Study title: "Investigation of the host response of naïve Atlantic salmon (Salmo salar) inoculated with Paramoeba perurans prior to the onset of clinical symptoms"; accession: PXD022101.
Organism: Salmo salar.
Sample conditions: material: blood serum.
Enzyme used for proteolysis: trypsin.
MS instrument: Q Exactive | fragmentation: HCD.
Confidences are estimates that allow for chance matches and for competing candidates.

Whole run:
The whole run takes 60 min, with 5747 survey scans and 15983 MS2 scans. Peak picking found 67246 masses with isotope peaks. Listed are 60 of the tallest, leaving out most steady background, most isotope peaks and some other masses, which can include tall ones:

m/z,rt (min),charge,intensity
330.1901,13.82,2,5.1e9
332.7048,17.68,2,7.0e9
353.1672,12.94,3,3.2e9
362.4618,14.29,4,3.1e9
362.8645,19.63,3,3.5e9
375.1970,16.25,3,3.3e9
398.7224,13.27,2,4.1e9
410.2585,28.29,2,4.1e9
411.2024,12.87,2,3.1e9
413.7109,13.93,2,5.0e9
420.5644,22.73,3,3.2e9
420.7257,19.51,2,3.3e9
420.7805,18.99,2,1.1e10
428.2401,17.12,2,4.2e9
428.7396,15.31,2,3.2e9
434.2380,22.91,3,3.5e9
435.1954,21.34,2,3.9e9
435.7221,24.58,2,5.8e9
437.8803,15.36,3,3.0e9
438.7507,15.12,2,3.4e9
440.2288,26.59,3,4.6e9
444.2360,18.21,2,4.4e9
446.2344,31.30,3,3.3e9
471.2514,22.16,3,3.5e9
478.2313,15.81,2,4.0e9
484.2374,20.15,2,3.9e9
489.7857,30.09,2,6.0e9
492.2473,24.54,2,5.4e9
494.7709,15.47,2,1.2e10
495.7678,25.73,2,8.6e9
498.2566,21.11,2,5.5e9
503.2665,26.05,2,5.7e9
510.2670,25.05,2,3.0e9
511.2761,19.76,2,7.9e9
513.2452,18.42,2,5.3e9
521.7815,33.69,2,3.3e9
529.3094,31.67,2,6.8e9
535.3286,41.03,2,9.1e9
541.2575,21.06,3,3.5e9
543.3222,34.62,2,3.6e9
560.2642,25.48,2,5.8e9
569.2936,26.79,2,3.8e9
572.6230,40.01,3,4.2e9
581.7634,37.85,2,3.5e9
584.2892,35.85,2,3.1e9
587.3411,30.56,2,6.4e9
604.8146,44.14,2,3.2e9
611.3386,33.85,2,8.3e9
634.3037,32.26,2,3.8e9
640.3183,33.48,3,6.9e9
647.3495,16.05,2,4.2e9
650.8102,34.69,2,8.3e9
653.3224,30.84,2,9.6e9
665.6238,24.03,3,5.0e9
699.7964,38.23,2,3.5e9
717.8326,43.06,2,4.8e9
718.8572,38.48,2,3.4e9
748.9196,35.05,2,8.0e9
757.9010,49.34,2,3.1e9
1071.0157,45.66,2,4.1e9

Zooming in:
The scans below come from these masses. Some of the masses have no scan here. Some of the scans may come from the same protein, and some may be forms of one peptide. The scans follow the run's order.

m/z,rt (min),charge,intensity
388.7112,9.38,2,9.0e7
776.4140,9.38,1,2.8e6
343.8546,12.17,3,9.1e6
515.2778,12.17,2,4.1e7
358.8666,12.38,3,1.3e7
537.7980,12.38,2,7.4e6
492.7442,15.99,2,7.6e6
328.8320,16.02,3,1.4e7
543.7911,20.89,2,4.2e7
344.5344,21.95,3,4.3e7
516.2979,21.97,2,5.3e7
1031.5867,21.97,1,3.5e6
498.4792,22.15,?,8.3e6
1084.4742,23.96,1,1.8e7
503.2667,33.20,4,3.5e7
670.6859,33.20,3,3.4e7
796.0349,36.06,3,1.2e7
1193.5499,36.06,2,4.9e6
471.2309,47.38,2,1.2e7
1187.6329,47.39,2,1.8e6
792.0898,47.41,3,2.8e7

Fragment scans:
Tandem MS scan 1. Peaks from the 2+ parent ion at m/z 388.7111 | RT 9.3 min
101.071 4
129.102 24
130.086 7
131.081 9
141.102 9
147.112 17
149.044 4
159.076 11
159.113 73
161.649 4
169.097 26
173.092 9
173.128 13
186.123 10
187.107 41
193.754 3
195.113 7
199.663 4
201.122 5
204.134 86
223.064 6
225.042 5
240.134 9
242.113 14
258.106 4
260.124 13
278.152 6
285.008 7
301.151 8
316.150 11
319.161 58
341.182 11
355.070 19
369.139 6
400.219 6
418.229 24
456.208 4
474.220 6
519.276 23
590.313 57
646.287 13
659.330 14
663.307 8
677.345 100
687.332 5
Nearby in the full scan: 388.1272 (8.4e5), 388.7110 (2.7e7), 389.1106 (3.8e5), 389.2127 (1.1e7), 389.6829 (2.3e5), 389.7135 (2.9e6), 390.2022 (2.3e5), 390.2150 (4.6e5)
Peaks accounted for: 147.11 [y1 +K]; 204.13 [y2 +G]; 319.16 [y3 +D]; 418.23 [y4 +V]; 519.28 [y5 +T]; 590.31 [y6 +A]; 677.35 [y7 +S]; 187.11 [b2 +VS]; 129.10 [y1-18]; 130.09 [y1-17]; 186.12 [y2-18]; 301.15 [y3-18]; 400.22 [y4-18]; 659.33 [y7-18]; 169.10 [b2-18]; 240.13 [b3-18]; 341.18 [b4-18]; 159.11 [a2]; 131.08 [int SA-28]; 159.08 [int SA]; 173.09 [int AT]; 173.13 [int TV-28]; 201.12 [int TV]; 242.11 [int SAT-18]; 260.12 [int SAT]; 316.15 [int TVD]
Rank 1: VSATVDGK 99%
From: Prothrombin (LOC106561958, A0A1S3KUC3)

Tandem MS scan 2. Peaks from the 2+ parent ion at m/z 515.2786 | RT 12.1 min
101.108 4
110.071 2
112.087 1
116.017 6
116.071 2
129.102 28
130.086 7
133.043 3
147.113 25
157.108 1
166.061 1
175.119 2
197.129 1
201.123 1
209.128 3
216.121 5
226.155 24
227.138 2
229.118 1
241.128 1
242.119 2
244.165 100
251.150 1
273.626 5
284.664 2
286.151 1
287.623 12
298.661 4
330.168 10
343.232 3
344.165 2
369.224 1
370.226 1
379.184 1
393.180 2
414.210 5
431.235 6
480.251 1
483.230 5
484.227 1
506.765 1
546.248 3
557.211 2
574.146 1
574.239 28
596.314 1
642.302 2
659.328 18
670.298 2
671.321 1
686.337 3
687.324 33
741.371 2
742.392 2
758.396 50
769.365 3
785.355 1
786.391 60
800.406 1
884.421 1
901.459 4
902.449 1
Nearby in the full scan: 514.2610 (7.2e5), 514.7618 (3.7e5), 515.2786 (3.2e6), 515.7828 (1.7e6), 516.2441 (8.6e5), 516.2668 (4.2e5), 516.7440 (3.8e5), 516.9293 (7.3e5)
Peaks accounted for: 147.11 [y1 +K]; 244.17 [y2 +P]; 343.23 [y3 +V]; 286.15 [b2 +RE]; 414.21 [b3 +Q]; 574.24 [b4 +C(+57.02)]; 287.62 [b4(2+)]; 687.32 [b5 +I]; 344.17 [b5(2+)]; 786.39 [b6 +V]; 129.10 [y1-18]; 130.09 [y1-17]; 226.16 [y2-18]; 227.14 [y2-17]; 557.21 [b4-17]; 670.30 [b5-17]; 769.37 [b6-17]; 546.25 [a4]; 659.33 [a5]; 758.40 [a6]; 506.77 [parent-17(2+)]; 197.13 [int VP]; 101.11 [imm(K)]; 112.09 [imm(R-17)]; 133.04 [imm(C(cam))]
Rank 1: REQC(+57.02)IVPK 99%
From: Prothrombin (LOC106561958, A0A1S3KUC3)

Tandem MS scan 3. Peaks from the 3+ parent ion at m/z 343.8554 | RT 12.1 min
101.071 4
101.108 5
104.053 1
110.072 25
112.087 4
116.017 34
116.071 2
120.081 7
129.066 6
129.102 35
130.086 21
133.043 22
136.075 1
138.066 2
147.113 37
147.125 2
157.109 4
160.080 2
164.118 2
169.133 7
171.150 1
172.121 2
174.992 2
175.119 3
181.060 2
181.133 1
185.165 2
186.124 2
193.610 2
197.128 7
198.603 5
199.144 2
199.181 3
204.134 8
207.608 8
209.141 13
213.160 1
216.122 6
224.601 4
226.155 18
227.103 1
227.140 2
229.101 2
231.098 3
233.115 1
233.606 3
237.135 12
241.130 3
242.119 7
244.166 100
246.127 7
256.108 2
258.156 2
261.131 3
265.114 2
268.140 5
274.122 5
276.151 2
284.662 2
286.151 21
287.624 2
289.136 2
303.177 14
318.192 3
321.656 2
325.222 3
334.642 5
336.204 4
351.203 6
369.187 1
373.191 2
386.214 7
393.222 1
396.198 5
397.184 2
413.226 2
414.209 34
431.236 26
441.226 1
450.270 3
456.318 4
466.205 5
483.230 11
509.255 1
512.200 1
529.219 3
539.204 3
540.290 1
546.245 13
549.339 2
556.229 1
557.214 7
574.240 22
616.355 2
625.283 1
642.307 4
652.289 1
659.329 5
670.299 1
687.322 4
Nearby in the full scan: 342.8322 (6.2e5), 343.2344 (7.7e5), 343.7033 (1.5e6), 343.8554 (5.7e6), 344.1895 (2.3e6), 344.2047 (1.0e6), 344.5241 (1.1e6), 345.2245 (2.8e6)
Same neutral mass as scan 2, at another charge and at about the same time. The peaks in common include scan 2's b2, b3, b4, b4(2+), b5, y1 and y2.
Peaks accounted for: 147.11 [y1 +K]; 244.17 [y2 +P]; 172.12 [y3(2+) +V]; 456.32 [y4 +I]; 616.36 [y5 +C(+57.02)]; 286.15 [b2 +RE]; 414.21 [b3 +Q]; 207.61 [b3(2+)]; 574.24 [b4 +C(+57.02)]; 287.62 [b4(2+)]; 687.32 [b5 +I]; 129.10 [y1-18]; 130.09 [y1-17]; 226.16 [y2-18]; 227.14 [y2-17]; 325.22 [y3-18]; 268.14 [b2-18]; 396.20 [b3-18]; 397.18 [b3-17]; 198.60 [b3-18(2+)]; 556.23 [b4-18]; 557.21 [b4-17]; 670.30 [b5-17]; 258.16 [a2]; 386.21 [a3]; 546.25 [a4]; 659.33 [a5]; 169.13 [int VP-28]; 185.17 [int IV-28]; 197.13 [int VP]; 213.16 [int IV]; 246.13 [int C(+57.02)I-28]; 274.12 [int C(+57.02)I]; 373.19 [int C(+57.02)IV]; 101.07 [imm(Q)]; 101.11 [imm(K)]; 112.09 [imm(R-17)]; 133.04 [imm(C(cam))]
Rank 1: REQC(+57.02)IVPK 99%
From: Prothrombin (LOC106561958, A0A1S3KUC3)

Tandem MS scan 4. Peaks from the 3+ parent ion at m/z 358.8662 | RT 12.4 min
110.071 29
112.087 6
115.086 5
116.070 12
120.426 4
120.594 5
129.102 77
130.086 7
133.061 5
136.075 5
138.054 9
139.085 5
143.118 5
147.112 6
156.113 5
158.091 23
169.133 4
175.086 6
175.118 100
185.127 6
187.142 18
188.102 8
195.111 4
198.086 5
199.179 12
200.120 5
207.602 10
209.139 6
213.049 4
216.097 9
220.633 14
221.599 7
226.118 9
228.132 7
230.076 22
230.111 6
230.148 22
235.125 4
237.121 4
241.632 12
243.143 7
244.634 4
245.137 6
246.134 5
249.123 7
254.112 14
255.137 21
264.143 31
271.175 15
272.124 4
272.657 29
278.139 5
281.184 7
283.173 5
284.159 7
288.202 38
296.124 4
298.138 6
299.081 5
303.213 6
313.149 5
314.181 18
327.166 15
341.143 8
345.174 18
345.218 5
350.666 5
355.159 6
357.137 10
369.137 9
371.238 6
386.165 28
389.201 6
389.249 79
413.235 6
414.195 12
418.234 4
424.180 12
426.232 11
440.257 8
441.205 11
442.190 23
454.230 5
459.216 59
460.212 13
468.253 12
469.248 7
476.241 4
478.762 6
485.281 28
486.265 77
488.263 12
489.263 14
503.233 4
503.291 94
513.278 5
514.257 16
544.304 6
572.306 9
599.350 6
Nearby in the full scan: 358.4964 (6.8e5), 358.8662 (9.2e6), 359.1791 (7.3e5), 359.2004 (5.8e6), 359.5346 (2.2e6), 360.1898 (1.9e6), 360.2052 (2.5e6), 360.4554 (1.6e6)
Peaks accounted for: 175.12 [y1 +R]; 288.20 [y2 +L]; 389.25 [y3 +T]; 503.29 [y4 +N]; 230.15 [b2 +TK]; 345.17 [b3 +D]; 459.22 [b4 +N]; 230.11 [b4(2+)]; 572.31 [b5 +I]; 158.09 [y1-17]; 271.18 [y2-17]; 371.24 [y3-18]; 485.28 [y4-18]; 486.27 [y4-17]; 243.14 [y4-18(2+)]; 599.35 [y5-17]; 478.76 [y8-17(2+)]; 327.17 [b3-18]; 441.21 [b4-18]; 442.19 [b4-17]; 221.60 [b4-17(2+)]; 278.14 [b5-17(2+)]; 544.30 [a5]; 188.10 [int NT-28]; 198.09 [int NT-18]; 216.10 [int NT]; 228.13 [int NI]; 230.08 [int DN]; 112.09 [imm(R-17)]
Rank 1: TKDNINTLR 99%
From: a variant or close relative of Prothrombin (LOC106561958, A0A1S3KUC3)

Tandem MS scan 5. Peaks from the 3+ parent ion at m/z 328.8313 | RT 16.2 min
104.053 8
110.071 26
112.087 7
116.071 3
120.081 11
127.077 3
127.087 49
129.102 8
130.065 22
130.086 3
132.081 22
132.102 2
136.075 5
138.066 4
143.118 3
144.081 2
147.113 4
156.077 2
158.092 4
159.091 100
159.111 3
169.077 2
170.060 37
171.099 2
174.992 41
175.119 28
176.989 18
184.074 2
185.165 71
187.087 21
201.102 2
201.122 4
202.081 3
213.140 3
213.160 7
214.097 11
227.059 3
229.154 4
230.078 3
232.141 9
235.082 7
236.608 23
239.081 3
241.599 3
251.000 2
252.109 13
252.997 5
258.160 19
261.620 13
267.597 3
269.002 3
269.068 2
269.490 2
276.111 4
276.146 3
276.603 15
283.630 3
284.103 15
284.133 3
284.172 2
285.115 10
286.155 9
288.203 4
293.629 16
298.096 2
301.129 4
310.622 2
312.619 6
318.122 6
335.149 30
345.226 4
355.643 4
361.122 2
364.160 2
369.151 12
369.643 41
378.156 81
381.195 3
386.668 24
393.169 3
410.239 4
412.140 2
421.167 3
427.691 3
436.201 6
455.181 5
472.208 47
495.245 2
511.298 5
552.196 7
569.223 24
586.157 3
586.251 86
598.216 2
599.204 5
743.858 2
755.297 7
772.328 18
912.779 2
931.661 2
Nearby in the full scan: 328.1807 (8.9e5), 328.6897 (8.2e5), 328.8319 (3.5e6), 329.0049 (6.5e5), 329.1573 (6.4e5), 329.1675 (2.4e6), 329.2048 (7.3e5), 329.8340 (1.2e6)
Peaks accounted for: 175.12 [y1 +R]; 335.15 [y2 +C(+57.02)]; 472.21 [y3 +H]; 236.61 [y3(2+)]; 586.25 [y4 +N]; 293.63 [y4(2+)]; 772.33 [y5 +W]; 386.67 [y5(2+)]; 436.20 [y6(2+) +V]; 213.16 [b2 +LV]; 158.09 [y1-17]; 318.12 [y2-17]; 455.18 [y3-17]; 569.22 [y4-17]; 285.12 [y4-17(2+)]; 755.30 [y5-17]; 378.16 [y5-17(2+)]; 427.69 [y6-17(2+)]; 185.17 [a2]; 252.11 [int NH]; 258.16 [int VW-28]; 286.16 [int VW]; 298.10 [int HC(+57.02)]; 301.13 [int WN]; 412.14 [int NHC(+57.02)]; 598.22 [int WNHC(+57.02)]; 110.07 [imm(H)]; 112.09 [imm(R-17)]; 159.09 [imm(W)]
Rank 1: LVWNHC(+57.02)R 99%
From: a variant or close relative of Prothrombin (LOC106561958, A0A1S3KUC3)

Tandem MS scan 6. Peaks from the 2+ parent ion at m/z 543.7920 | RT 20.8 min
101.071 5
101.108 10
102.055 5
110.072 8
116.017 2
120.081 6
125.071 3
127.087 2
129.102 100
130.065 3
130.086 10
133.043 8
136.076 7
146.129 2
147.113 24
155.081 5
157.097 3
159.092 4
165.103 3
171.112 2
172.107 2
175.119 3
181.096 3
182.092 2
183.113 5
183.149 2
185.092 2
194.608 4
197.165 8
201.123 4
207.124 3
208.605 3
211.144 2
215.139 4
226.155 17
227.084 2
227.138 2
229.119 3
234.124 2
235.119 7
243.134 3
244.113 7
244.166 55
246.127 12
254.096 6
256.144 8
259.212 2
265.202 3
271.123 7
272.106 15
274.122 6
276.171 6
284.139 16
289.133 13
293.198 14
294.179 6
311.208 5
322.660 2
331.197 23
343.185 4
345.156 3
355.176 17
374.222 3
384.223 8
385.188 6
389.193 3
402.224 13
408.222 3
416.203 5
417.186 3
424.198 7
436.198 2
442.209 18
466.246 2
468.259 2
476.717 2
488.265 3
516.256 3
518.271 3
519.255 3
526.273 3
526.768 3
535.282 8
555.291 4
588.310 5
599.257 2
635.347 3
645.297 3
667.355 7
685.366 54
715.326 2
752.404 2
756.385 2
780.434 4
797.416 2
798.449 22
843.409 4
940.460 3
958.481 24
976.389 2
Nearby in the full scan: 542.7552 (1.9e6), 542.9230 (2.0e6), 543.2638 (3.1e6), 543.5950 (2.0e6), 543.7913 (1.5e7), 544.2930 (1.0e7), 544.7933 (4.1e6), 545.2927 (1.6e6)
Peaks accounted for: 147.11 [y1 +K]; 244.17 [y2 +P]; 331.20 [y3 +S]; 588.31 [y5 +WA]; 685.37 [y6 +P]; 343.19 [y6(2+)]; 798.45 [y7 +L]; 958.48 [y8 +C(+57.02)]; 289.13 [b2 +KC(+57.02)]; 756.39 [b6]; 843.41 [b7 +S]; 129.10 [y1-18]; 130.09 [y1-17]; 226.16 [y2-18]; 227.14 [y2-17]; 384.22 [y4-18]; 667.36 [y6-18]; 780.43 [y7-18]; 271.12 [b2-18]; 272.11 [b2-17]; 385.19 [b3-17]; 101.11 [a1]; 374.22 [a3]; 535.28 [parent-17(2+)]; 157.10 [int SP-28]; 183.15 [int LP-28]; 185.09 [int SP]; 211.14 [int LP]; 246.13 [int C(+57.02)L-28]; 256.14 [int PW-28]; 274.12 [int C(+57.02)L]; 284.14 [int PW]; 345.16 [int WAS]; 355.18 [int PWA]; 442.21 [int PWAS]; 468.26 [int LPWA]; 133.04 [imm(C(cam))]; 159.09 [imm(W)]
Rank 1: KC(+57.02)LPWASPK 99%
From: Prothrombin (LOC106561958, A0A1S3KUC3)

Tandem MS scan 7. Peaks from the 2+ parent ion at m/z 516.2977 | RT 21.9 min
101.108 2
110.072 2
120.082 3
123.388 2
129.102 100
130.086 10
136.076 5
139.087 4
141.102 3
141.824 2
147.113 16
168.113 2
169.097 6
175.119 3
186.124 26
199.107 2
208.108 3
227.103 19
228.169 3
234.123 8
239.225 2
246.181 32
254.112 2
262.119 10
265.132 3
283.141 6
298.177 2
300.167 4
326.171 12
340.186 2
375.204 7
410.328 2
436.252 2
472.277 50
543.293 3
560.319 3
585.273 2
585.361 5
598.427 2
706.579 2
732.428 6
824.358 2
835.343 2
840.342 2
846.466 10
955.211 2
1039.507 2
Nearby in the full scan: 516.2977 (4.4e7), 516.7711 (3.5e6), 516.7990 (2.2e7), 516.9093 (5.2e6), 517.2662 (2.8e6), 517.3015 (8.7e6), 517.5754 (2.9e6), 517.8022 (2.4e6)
Peaks accounted for: 147.11 [y1 +K]; 246.18 [y2 +V]; 472.28 [y4 +PE]; 585.36 [y5 +I]; 732.43 [y6 +F]; 846.47 [y7 +N]; 186.12 [b2 +GK]; 300.17 [b3 +N]; 560.32 [b5 +FI]; 129.10 [y1-18]; 130.09 [y1-17]; 228.17 [y2-18]; 168.11 [b2-18]; 169.10 [b2-17]; 283.14 [b3-17]; 543.29 [b5-17]; 199.11 [int PE-28]; 227.10 [int PE]; 234.12 [int NF-28]; 262.12 [int NF]; 326.17 [int PEV]; 340.19 [int IPE]; 375.20 [int NFI]; 101.11 [imm(K)]; 120.08 [imm(F)]
Rank 1: GKNFIPEVK 99%
From: Prothrombin (LOC106561958, A0A1S3KUC3)

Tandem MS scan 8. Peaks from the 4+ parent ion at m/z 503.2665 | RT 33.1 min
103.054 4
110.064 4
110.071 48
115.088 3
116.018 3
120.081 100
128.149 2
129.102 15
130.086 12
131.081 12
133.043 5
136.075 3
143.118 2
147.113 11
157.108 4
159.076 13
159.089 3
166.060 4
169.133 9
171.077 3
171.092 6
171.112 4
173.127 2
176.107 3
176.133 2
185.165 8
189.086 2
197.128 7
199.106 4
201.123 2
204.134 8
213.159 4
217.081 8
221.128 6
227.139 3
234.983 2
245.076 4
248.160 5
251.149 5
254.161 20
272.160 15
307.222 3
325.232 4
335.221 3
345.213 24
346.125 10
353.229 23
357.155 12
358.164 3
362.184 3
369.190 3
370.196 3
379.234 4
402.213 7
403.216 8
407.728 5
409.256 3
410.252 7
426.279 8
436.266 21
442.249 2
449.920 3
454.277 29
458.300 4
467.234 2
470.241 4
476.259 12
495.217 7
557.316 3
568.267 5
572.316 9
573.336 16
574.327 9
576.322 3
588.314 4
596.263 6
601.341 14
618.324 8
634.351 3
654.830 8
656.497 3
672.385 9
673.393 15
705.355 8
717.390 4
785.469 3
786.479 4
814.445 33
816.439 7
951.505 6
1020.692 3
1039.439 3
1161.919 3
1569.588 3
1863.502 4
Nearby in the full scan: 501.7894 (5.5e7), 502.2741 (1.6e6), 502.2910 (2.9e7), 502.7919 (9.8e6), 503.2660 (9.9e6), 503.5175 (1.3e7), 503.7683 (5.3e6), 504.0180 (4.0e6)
Peaks accounted for: 147.11 [y1 +K]; 248.16 [y2 +T]; 345.21 [y3 +P]; 458.30 [y4 +L]; 618.32 [y5 +C(+57.02)]; 717.39 [y6 +V]; 814.45 [y7 +P]; 407.73 [y7(2+)]; 951.51 [y8 +H]; 476.26 [y8(2+)]; 654.83 [y11(2+) +DEI]; 705.36 [y12(2+) +T]; 254.16 [b2 +RP]; 353.23 [b3 +V]; 454.28 [b4 +T]; 601.34 [b5 +F]; 588.31 [b15(3+)]; 129.10 [y1-18]; 130.09 [y1-17]; 335.22 [b3-18]; 436.27 [b4-18]; 325.23 [a3]; 426.28 [a4]; 169.13 [int PV-28]; 171.11 [int PT-28]; 173.13 [int VT-28]; 189.09 [int TD-28]; 197.13 [int PV]; 199.11 [int PT]; 201.12 [int VT]; 217.08 [int TD]; 245.08 [int DE]; 251.15 [int IH]; 346.13 [int TDE]; 470.24 [int PVC(+57.02)L]; 495.22 [int DEIH]; 110.07 [imm(H)]; 120.08 [imm(F)]; 133.04 [imm(C(cam))]
Rank 1: RPVTFTDEIHPVC(+57.02)LPTK 99%
From: a variant or close relative of Prothrombin (LOC106561958, A0A1S3KUC3)

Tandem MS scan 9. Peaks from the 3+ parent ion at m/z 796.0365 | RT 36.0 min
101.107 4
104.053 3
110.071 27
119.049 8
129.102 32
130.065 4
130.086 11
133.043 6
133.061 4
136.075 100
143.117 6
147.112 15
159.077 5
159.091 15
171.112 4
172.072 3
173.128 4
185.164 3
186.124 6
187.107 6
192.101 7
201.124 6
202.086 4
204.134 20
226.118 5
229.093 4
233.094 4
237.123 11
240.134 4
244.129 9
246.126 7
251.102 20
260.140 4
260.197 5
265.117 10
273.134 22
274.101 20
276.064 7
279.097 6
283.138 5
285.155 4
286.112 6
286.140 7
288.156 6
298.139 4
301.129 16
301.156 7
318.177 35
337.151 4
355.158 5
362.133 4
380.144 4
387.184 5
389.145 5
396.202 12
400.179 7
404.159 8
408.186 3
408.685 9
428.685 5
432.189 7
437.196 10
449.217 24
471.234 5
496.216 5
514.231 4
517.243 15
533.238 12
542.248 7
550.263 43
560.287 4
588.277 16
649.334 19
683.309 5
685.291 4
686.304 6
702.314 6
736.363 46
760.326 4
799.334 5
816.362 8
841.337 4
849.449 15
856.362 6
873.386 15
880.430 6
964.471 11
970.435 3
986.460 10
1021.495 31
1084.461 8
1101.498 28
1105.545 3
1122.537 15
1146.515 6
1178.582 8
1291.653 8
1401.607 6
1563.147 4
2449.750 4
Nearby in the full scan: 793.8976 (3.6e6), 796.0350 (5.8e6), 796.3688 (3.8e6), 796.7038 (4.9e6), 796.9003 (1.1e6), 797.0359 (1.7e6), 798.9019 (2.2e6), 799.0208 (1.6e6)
Peaks accounted for: 147.11 [y1 +K]; 204.13 [y2 +G]; 318.18 [y3 +N]; 449.22 [y4 +M]; 550.26 [y5 +T]; 649.33 [y6 +V]; 736.36 [y7 +S]; 849.45 [y8 +L]; 964.47 [y9 +D]; 1021.50 [y10 +G]; 1122.54 [y11 +T]; 244.13 [b2 +KD]; 404.16 [b3 +C(+57.02)]; 517.24 [b4 +L]; 588.28 [b5 +A]; 702.31 [b6 +N]; 816.36 [b7 +N]; 408.69 [b7(2+)]; 873.39 [b8 +G]; 437.20 [b8(2+)]; 986.46 [b9 +L]; 1101.50 [b10 +D]; 683.31 [b12(2+) +YT]; 129.10 [y1-18]; 130.09 [y1-17]; 186.12 [y2-18]; 187.11 [y2-17]; 432.19 [y4-17]; 533.24 [y5-17]; 226.12 [b2-18]; 685.29 [b6-17]; 799.33 [b7-17]; 856.36 [b8-17]; 428.69 [b8-17(2+)]; 1084.46 [b10-17]; 542.25 [b10-18(2+)]; 760.33 [b14-18(2+)]; 101.11 [a1]; 560.29 [a5]; 143.12 [int GL-28]; 159.08 [int TG]; 171.11 [int GL]; 172.07 [int NG]; 173.13 [int LS-28]; 201.12 [int LS]; 229.09 [int NN]; 233.09 [int TM]; 237.12 [int YT-28]; 251.10 [int DY-28]; 265.12 [int YT]; 274.10 [int TGD]; 276.06 [int DC(+57.02)]; 279.10 [int DY]; 285.16 [int NGL]; 286.11 [int NNG]; 286.14 [int GLD]; 288.16 [int SVT]; 362.13 [int DYT-18]; 380.14 [int DYT]; 387.18 [int TGDL]; 389.15 [int DC(+57.02)L]; 400.18 [int NGLD]; 104.05 [imm(M)]; 133.04 [imm(C(cam))]; 136.08 [imm(Y)]
Rank 1: KDC(+57.02)LANNGLDYTGDLSVTMNGK 99%
From: Prothrombin (LOC106561958, A0A1S3KUC3)

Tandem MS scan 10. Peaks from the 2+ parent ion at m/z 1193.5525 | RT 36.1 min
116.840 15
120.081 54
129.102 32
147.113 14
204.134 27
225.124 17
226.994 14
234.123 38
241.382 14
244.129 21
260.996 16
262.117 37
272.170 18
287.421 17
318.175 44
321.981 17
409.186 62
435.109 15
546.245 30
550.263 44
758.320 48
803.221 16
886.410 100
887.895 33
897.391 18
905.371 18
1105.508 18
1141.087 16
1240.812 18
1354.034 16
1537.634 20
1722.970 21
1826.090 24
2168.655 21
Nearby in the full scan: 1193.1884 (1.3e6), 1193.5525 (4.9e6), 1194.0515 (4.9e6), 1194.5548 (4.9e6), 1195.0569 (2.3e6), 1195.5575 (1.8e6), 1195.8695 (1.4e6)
Same neutral mass as scan 9, at another charge and at about the same time. Shared peaks include scan 9's b2, y1, y2, y3 and y5.
Peaks accounted for: 147.11 [y1 +K]; 204.13 [y2 +G]; 318.18 [y3 +N]; 550.26 [y5 +TM]; 244.13 [b2 +KD]; 1537.63 [b14]; 129.10 [y1-18]; 1105.51 [y11-17]
Rank 1: KDC(+57.02)LANNGLDYTGDLSVTMNGK 90%
From: Prothrombin (LOC106561958, A0A1S3KUC3)

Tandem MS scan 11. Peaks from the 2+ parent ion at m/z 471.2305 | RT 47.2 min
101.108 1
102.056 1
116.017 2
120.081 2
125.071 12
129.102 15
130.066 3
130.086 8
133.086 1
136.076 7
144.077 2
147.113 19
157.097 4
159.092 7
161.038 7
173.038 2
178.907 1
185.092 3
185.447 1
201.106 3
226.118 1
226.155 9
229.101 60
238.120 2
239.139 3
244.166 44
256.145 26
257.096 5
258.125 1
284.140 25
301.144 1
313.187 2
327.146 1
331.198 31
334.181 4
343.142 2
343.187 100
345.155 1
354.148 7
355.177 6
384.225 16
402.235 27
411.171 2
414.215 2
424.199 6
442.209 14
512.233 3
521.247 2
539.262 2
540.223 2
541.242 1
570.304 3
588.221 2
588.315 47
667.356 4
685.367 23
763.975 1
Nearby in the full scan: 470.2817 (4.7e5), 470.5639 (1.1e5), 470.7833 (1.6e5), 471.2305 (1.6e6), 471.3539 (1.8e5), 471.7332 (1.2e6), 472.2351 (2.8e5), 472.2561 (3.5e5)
Against scan 6, the neutral mass is about 145.12 Da lighter. The peaks in common include that scan's y1, y2, y3, y5, y6 and y6(2+).
Peaks accounted for: 147.11 [y1 +K]; 244.17 [y2 +P]; 331.20 [y3 +S]; 402.24 [y4 +A]; 588.32 [y5 +W]; 685.37 [y6 +P]; 343.19 [y6(2+)]; 257.10 [b2 +C(+39.99)L]; 354.15 [b3 +P]; 540.22 [b4 +W]; 129.10 [y1-18]; 130.09 [y1-17]; 226.16 [y2-18]; 313.19 [y3-18]; 384.23 [y4-18]; 570.30 [y5-18]; 667.36 [y6-18]; 334.18 [y6-18(2+)]; 116.02 [a1]; 229.10 [a2]; 512.23 [a4]; 157.10 [int SP-28]; 185.09 [int SP]; 256.15 [int PW-28]; 258.13 [int WA]; 284.14 [int PW]; 327.15 [int WAS-18]; 345.16 [int WAS]; 355.18 [int PWA]; 442.21 [int PWAS]; 539.26 [int PWASP]; 101.11 [imm(K)]; 159.09 [imm(W)]
Rank 1: C(+39.99)LPWASPK 75%
From: Prothrombin (LOC106561958, A0A1S3KUC3), if the peptide is right

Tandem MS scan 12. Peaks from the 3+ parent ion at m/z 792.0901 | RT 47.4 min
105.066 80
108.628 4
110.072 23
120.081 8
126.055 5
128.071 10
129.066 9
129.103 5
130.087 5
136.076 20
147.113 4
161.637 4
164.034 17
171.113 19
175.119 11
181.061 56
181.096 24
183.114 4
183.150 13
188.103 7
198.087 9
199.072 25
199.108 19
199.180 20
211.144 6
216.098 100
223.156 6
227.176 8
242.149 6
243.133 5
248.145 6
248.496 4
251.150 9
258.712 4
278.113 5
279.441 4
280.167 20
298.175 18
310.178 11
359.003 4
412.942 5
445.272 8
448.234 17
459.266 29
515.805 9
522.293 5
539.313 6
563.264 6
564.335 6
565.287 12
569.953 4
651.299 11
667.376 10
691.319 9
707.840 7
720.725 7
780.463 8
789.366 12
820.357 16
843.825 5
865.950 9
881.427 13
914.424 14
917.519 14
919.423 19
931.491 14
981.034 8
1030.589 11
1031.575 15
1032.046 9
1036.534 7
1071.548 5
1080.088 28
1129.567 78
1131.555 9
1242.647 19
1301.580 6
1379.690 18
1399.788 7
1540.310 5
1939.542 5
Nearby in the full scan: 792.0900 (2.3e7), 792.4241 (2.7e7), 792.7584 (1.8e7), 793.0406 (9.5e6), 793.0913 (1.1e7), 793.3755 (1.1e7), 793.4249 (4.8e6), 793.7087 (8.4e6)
Peaks accounted for: 175.12 [y1 +R]; 448.23 [y3 +IC(+57.02)]; 563.26 [y4 +D]; 691.32 [y5 +Q]; 820.36 [y6 +E]; 919.42 [y7 +V]; 1129.57 [y9 +PI]; 565.29 [y9(2+)]; 1242.65 [y10 +L]; 1379.69 [y11 +H]; 931.49 [y15(2+)]; 981.03 [y16(2+) +V]; 1080.09 [y18(2+) +PT]; 216.10 [b2 +SQ]; 865.95 [y14-18(2+)]; 198.09 [b2-18]; 199.07 [b2-17]; 188.10 [a2]; 280.17 [int PTV-18]; 298.18 [int PTV]; 667.38 [int PTVLQQ]; 110.07 [imm(H)]
Rank 1: SQPTVLQQIHLPIVEQDIC(+57.02)R 99%
From: a variant or close relative of Prothrombin (LOC106561958, A0A1S3KUC3)

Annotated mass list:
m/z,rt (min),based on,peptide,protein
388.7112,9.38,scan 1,VSATVDGK,Prothrombin (A0A1S3KUC3)
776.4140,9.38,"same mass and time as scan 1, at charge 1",VSATVDGK,Prothrombin (A0A1S3KUC3)
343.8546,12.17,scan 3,REQC(+57.02)IVPK,Prothrombin (A0A1S3KUC3)
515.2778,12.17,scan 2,REQC(+57.02)IVPK,Prothrombin (A0A1S3KUC3)
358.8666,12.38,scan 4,TKDNINTLR,a variant or close relative of Prothrombin (A0A1S3KUC3)
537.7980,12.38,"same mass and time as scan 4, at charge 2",TKDNINTLR,a variant or close relative of Prothrombin (A0A1S3KUC3)
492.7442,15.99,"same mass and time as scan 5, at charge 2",LVWNHC(+57.02)R,a variant or close relative of Prothrombin (A0A1S3KUC3)
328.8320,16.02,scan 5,LVWNHC(+57.02)R,a variant or close relative of Prothrombin (A0A1S3KUC3)
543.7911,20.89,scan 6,KC(+57.02)LPWASPK,Prothrombin (A0A1S3KUC3)
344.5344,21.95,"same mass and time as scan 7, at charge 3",GKNFIPEVK,Prothrombin (A0A1S3KUC3)
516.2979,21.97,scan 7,GKNFIPEVK,Prothrombin (A0A1S3KUC3)
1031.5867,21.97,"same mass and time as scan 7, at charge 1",GKNFIPEVK,Prothrombin (A0A1S3KUC3)
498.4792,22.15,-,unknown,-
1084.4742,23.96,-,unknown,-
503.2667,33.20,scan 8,RPVTFTDEIHPVC(+57.02)LPTK,a variant or close relative of Prothrombin (A0A1S3KUC3)
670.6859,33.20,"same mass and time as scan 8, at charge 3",RPVTFTDEIHPVC(+57.02)LPTK,a variant or close relative of Prothrombin (A0A1S3KUC3)
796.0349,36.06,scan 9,KDC(+57.02)LANNGLDYTGDLSVTMNGK,Prothrombin (A0A1S3KUC3)
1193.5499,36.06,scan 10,KDC(+57.02)LANNGLDYTGDLSVTMNGK,Prothrombin (A0A1S3KUC3)
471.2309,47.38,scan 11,C(+39.99)LPWASPK (uncertain),"Prothrombin (A0A1S3KUC3), if the peptide is right"
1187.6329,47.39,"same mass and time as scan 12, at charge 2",SQPTVLQQIHLPIVEQDIC(+57.02)R,a variant or close relative of Prothrombin (A0A1S3KUC3)
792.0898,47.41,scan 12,SQPTVLQQIHLPIVEQDIC(+57.02)R,a variant or close relative of Prothrombin (A0A1S3KUC3)

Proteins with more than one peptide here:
- Scans 1, 2, 3, 4, 5, 6, 7, 8, 9, 10 and 12: 9 peptides of Prothrombin (LOC106561958, A0A1S3KUC3) or of its close relatives. Scan 11 may belong here too.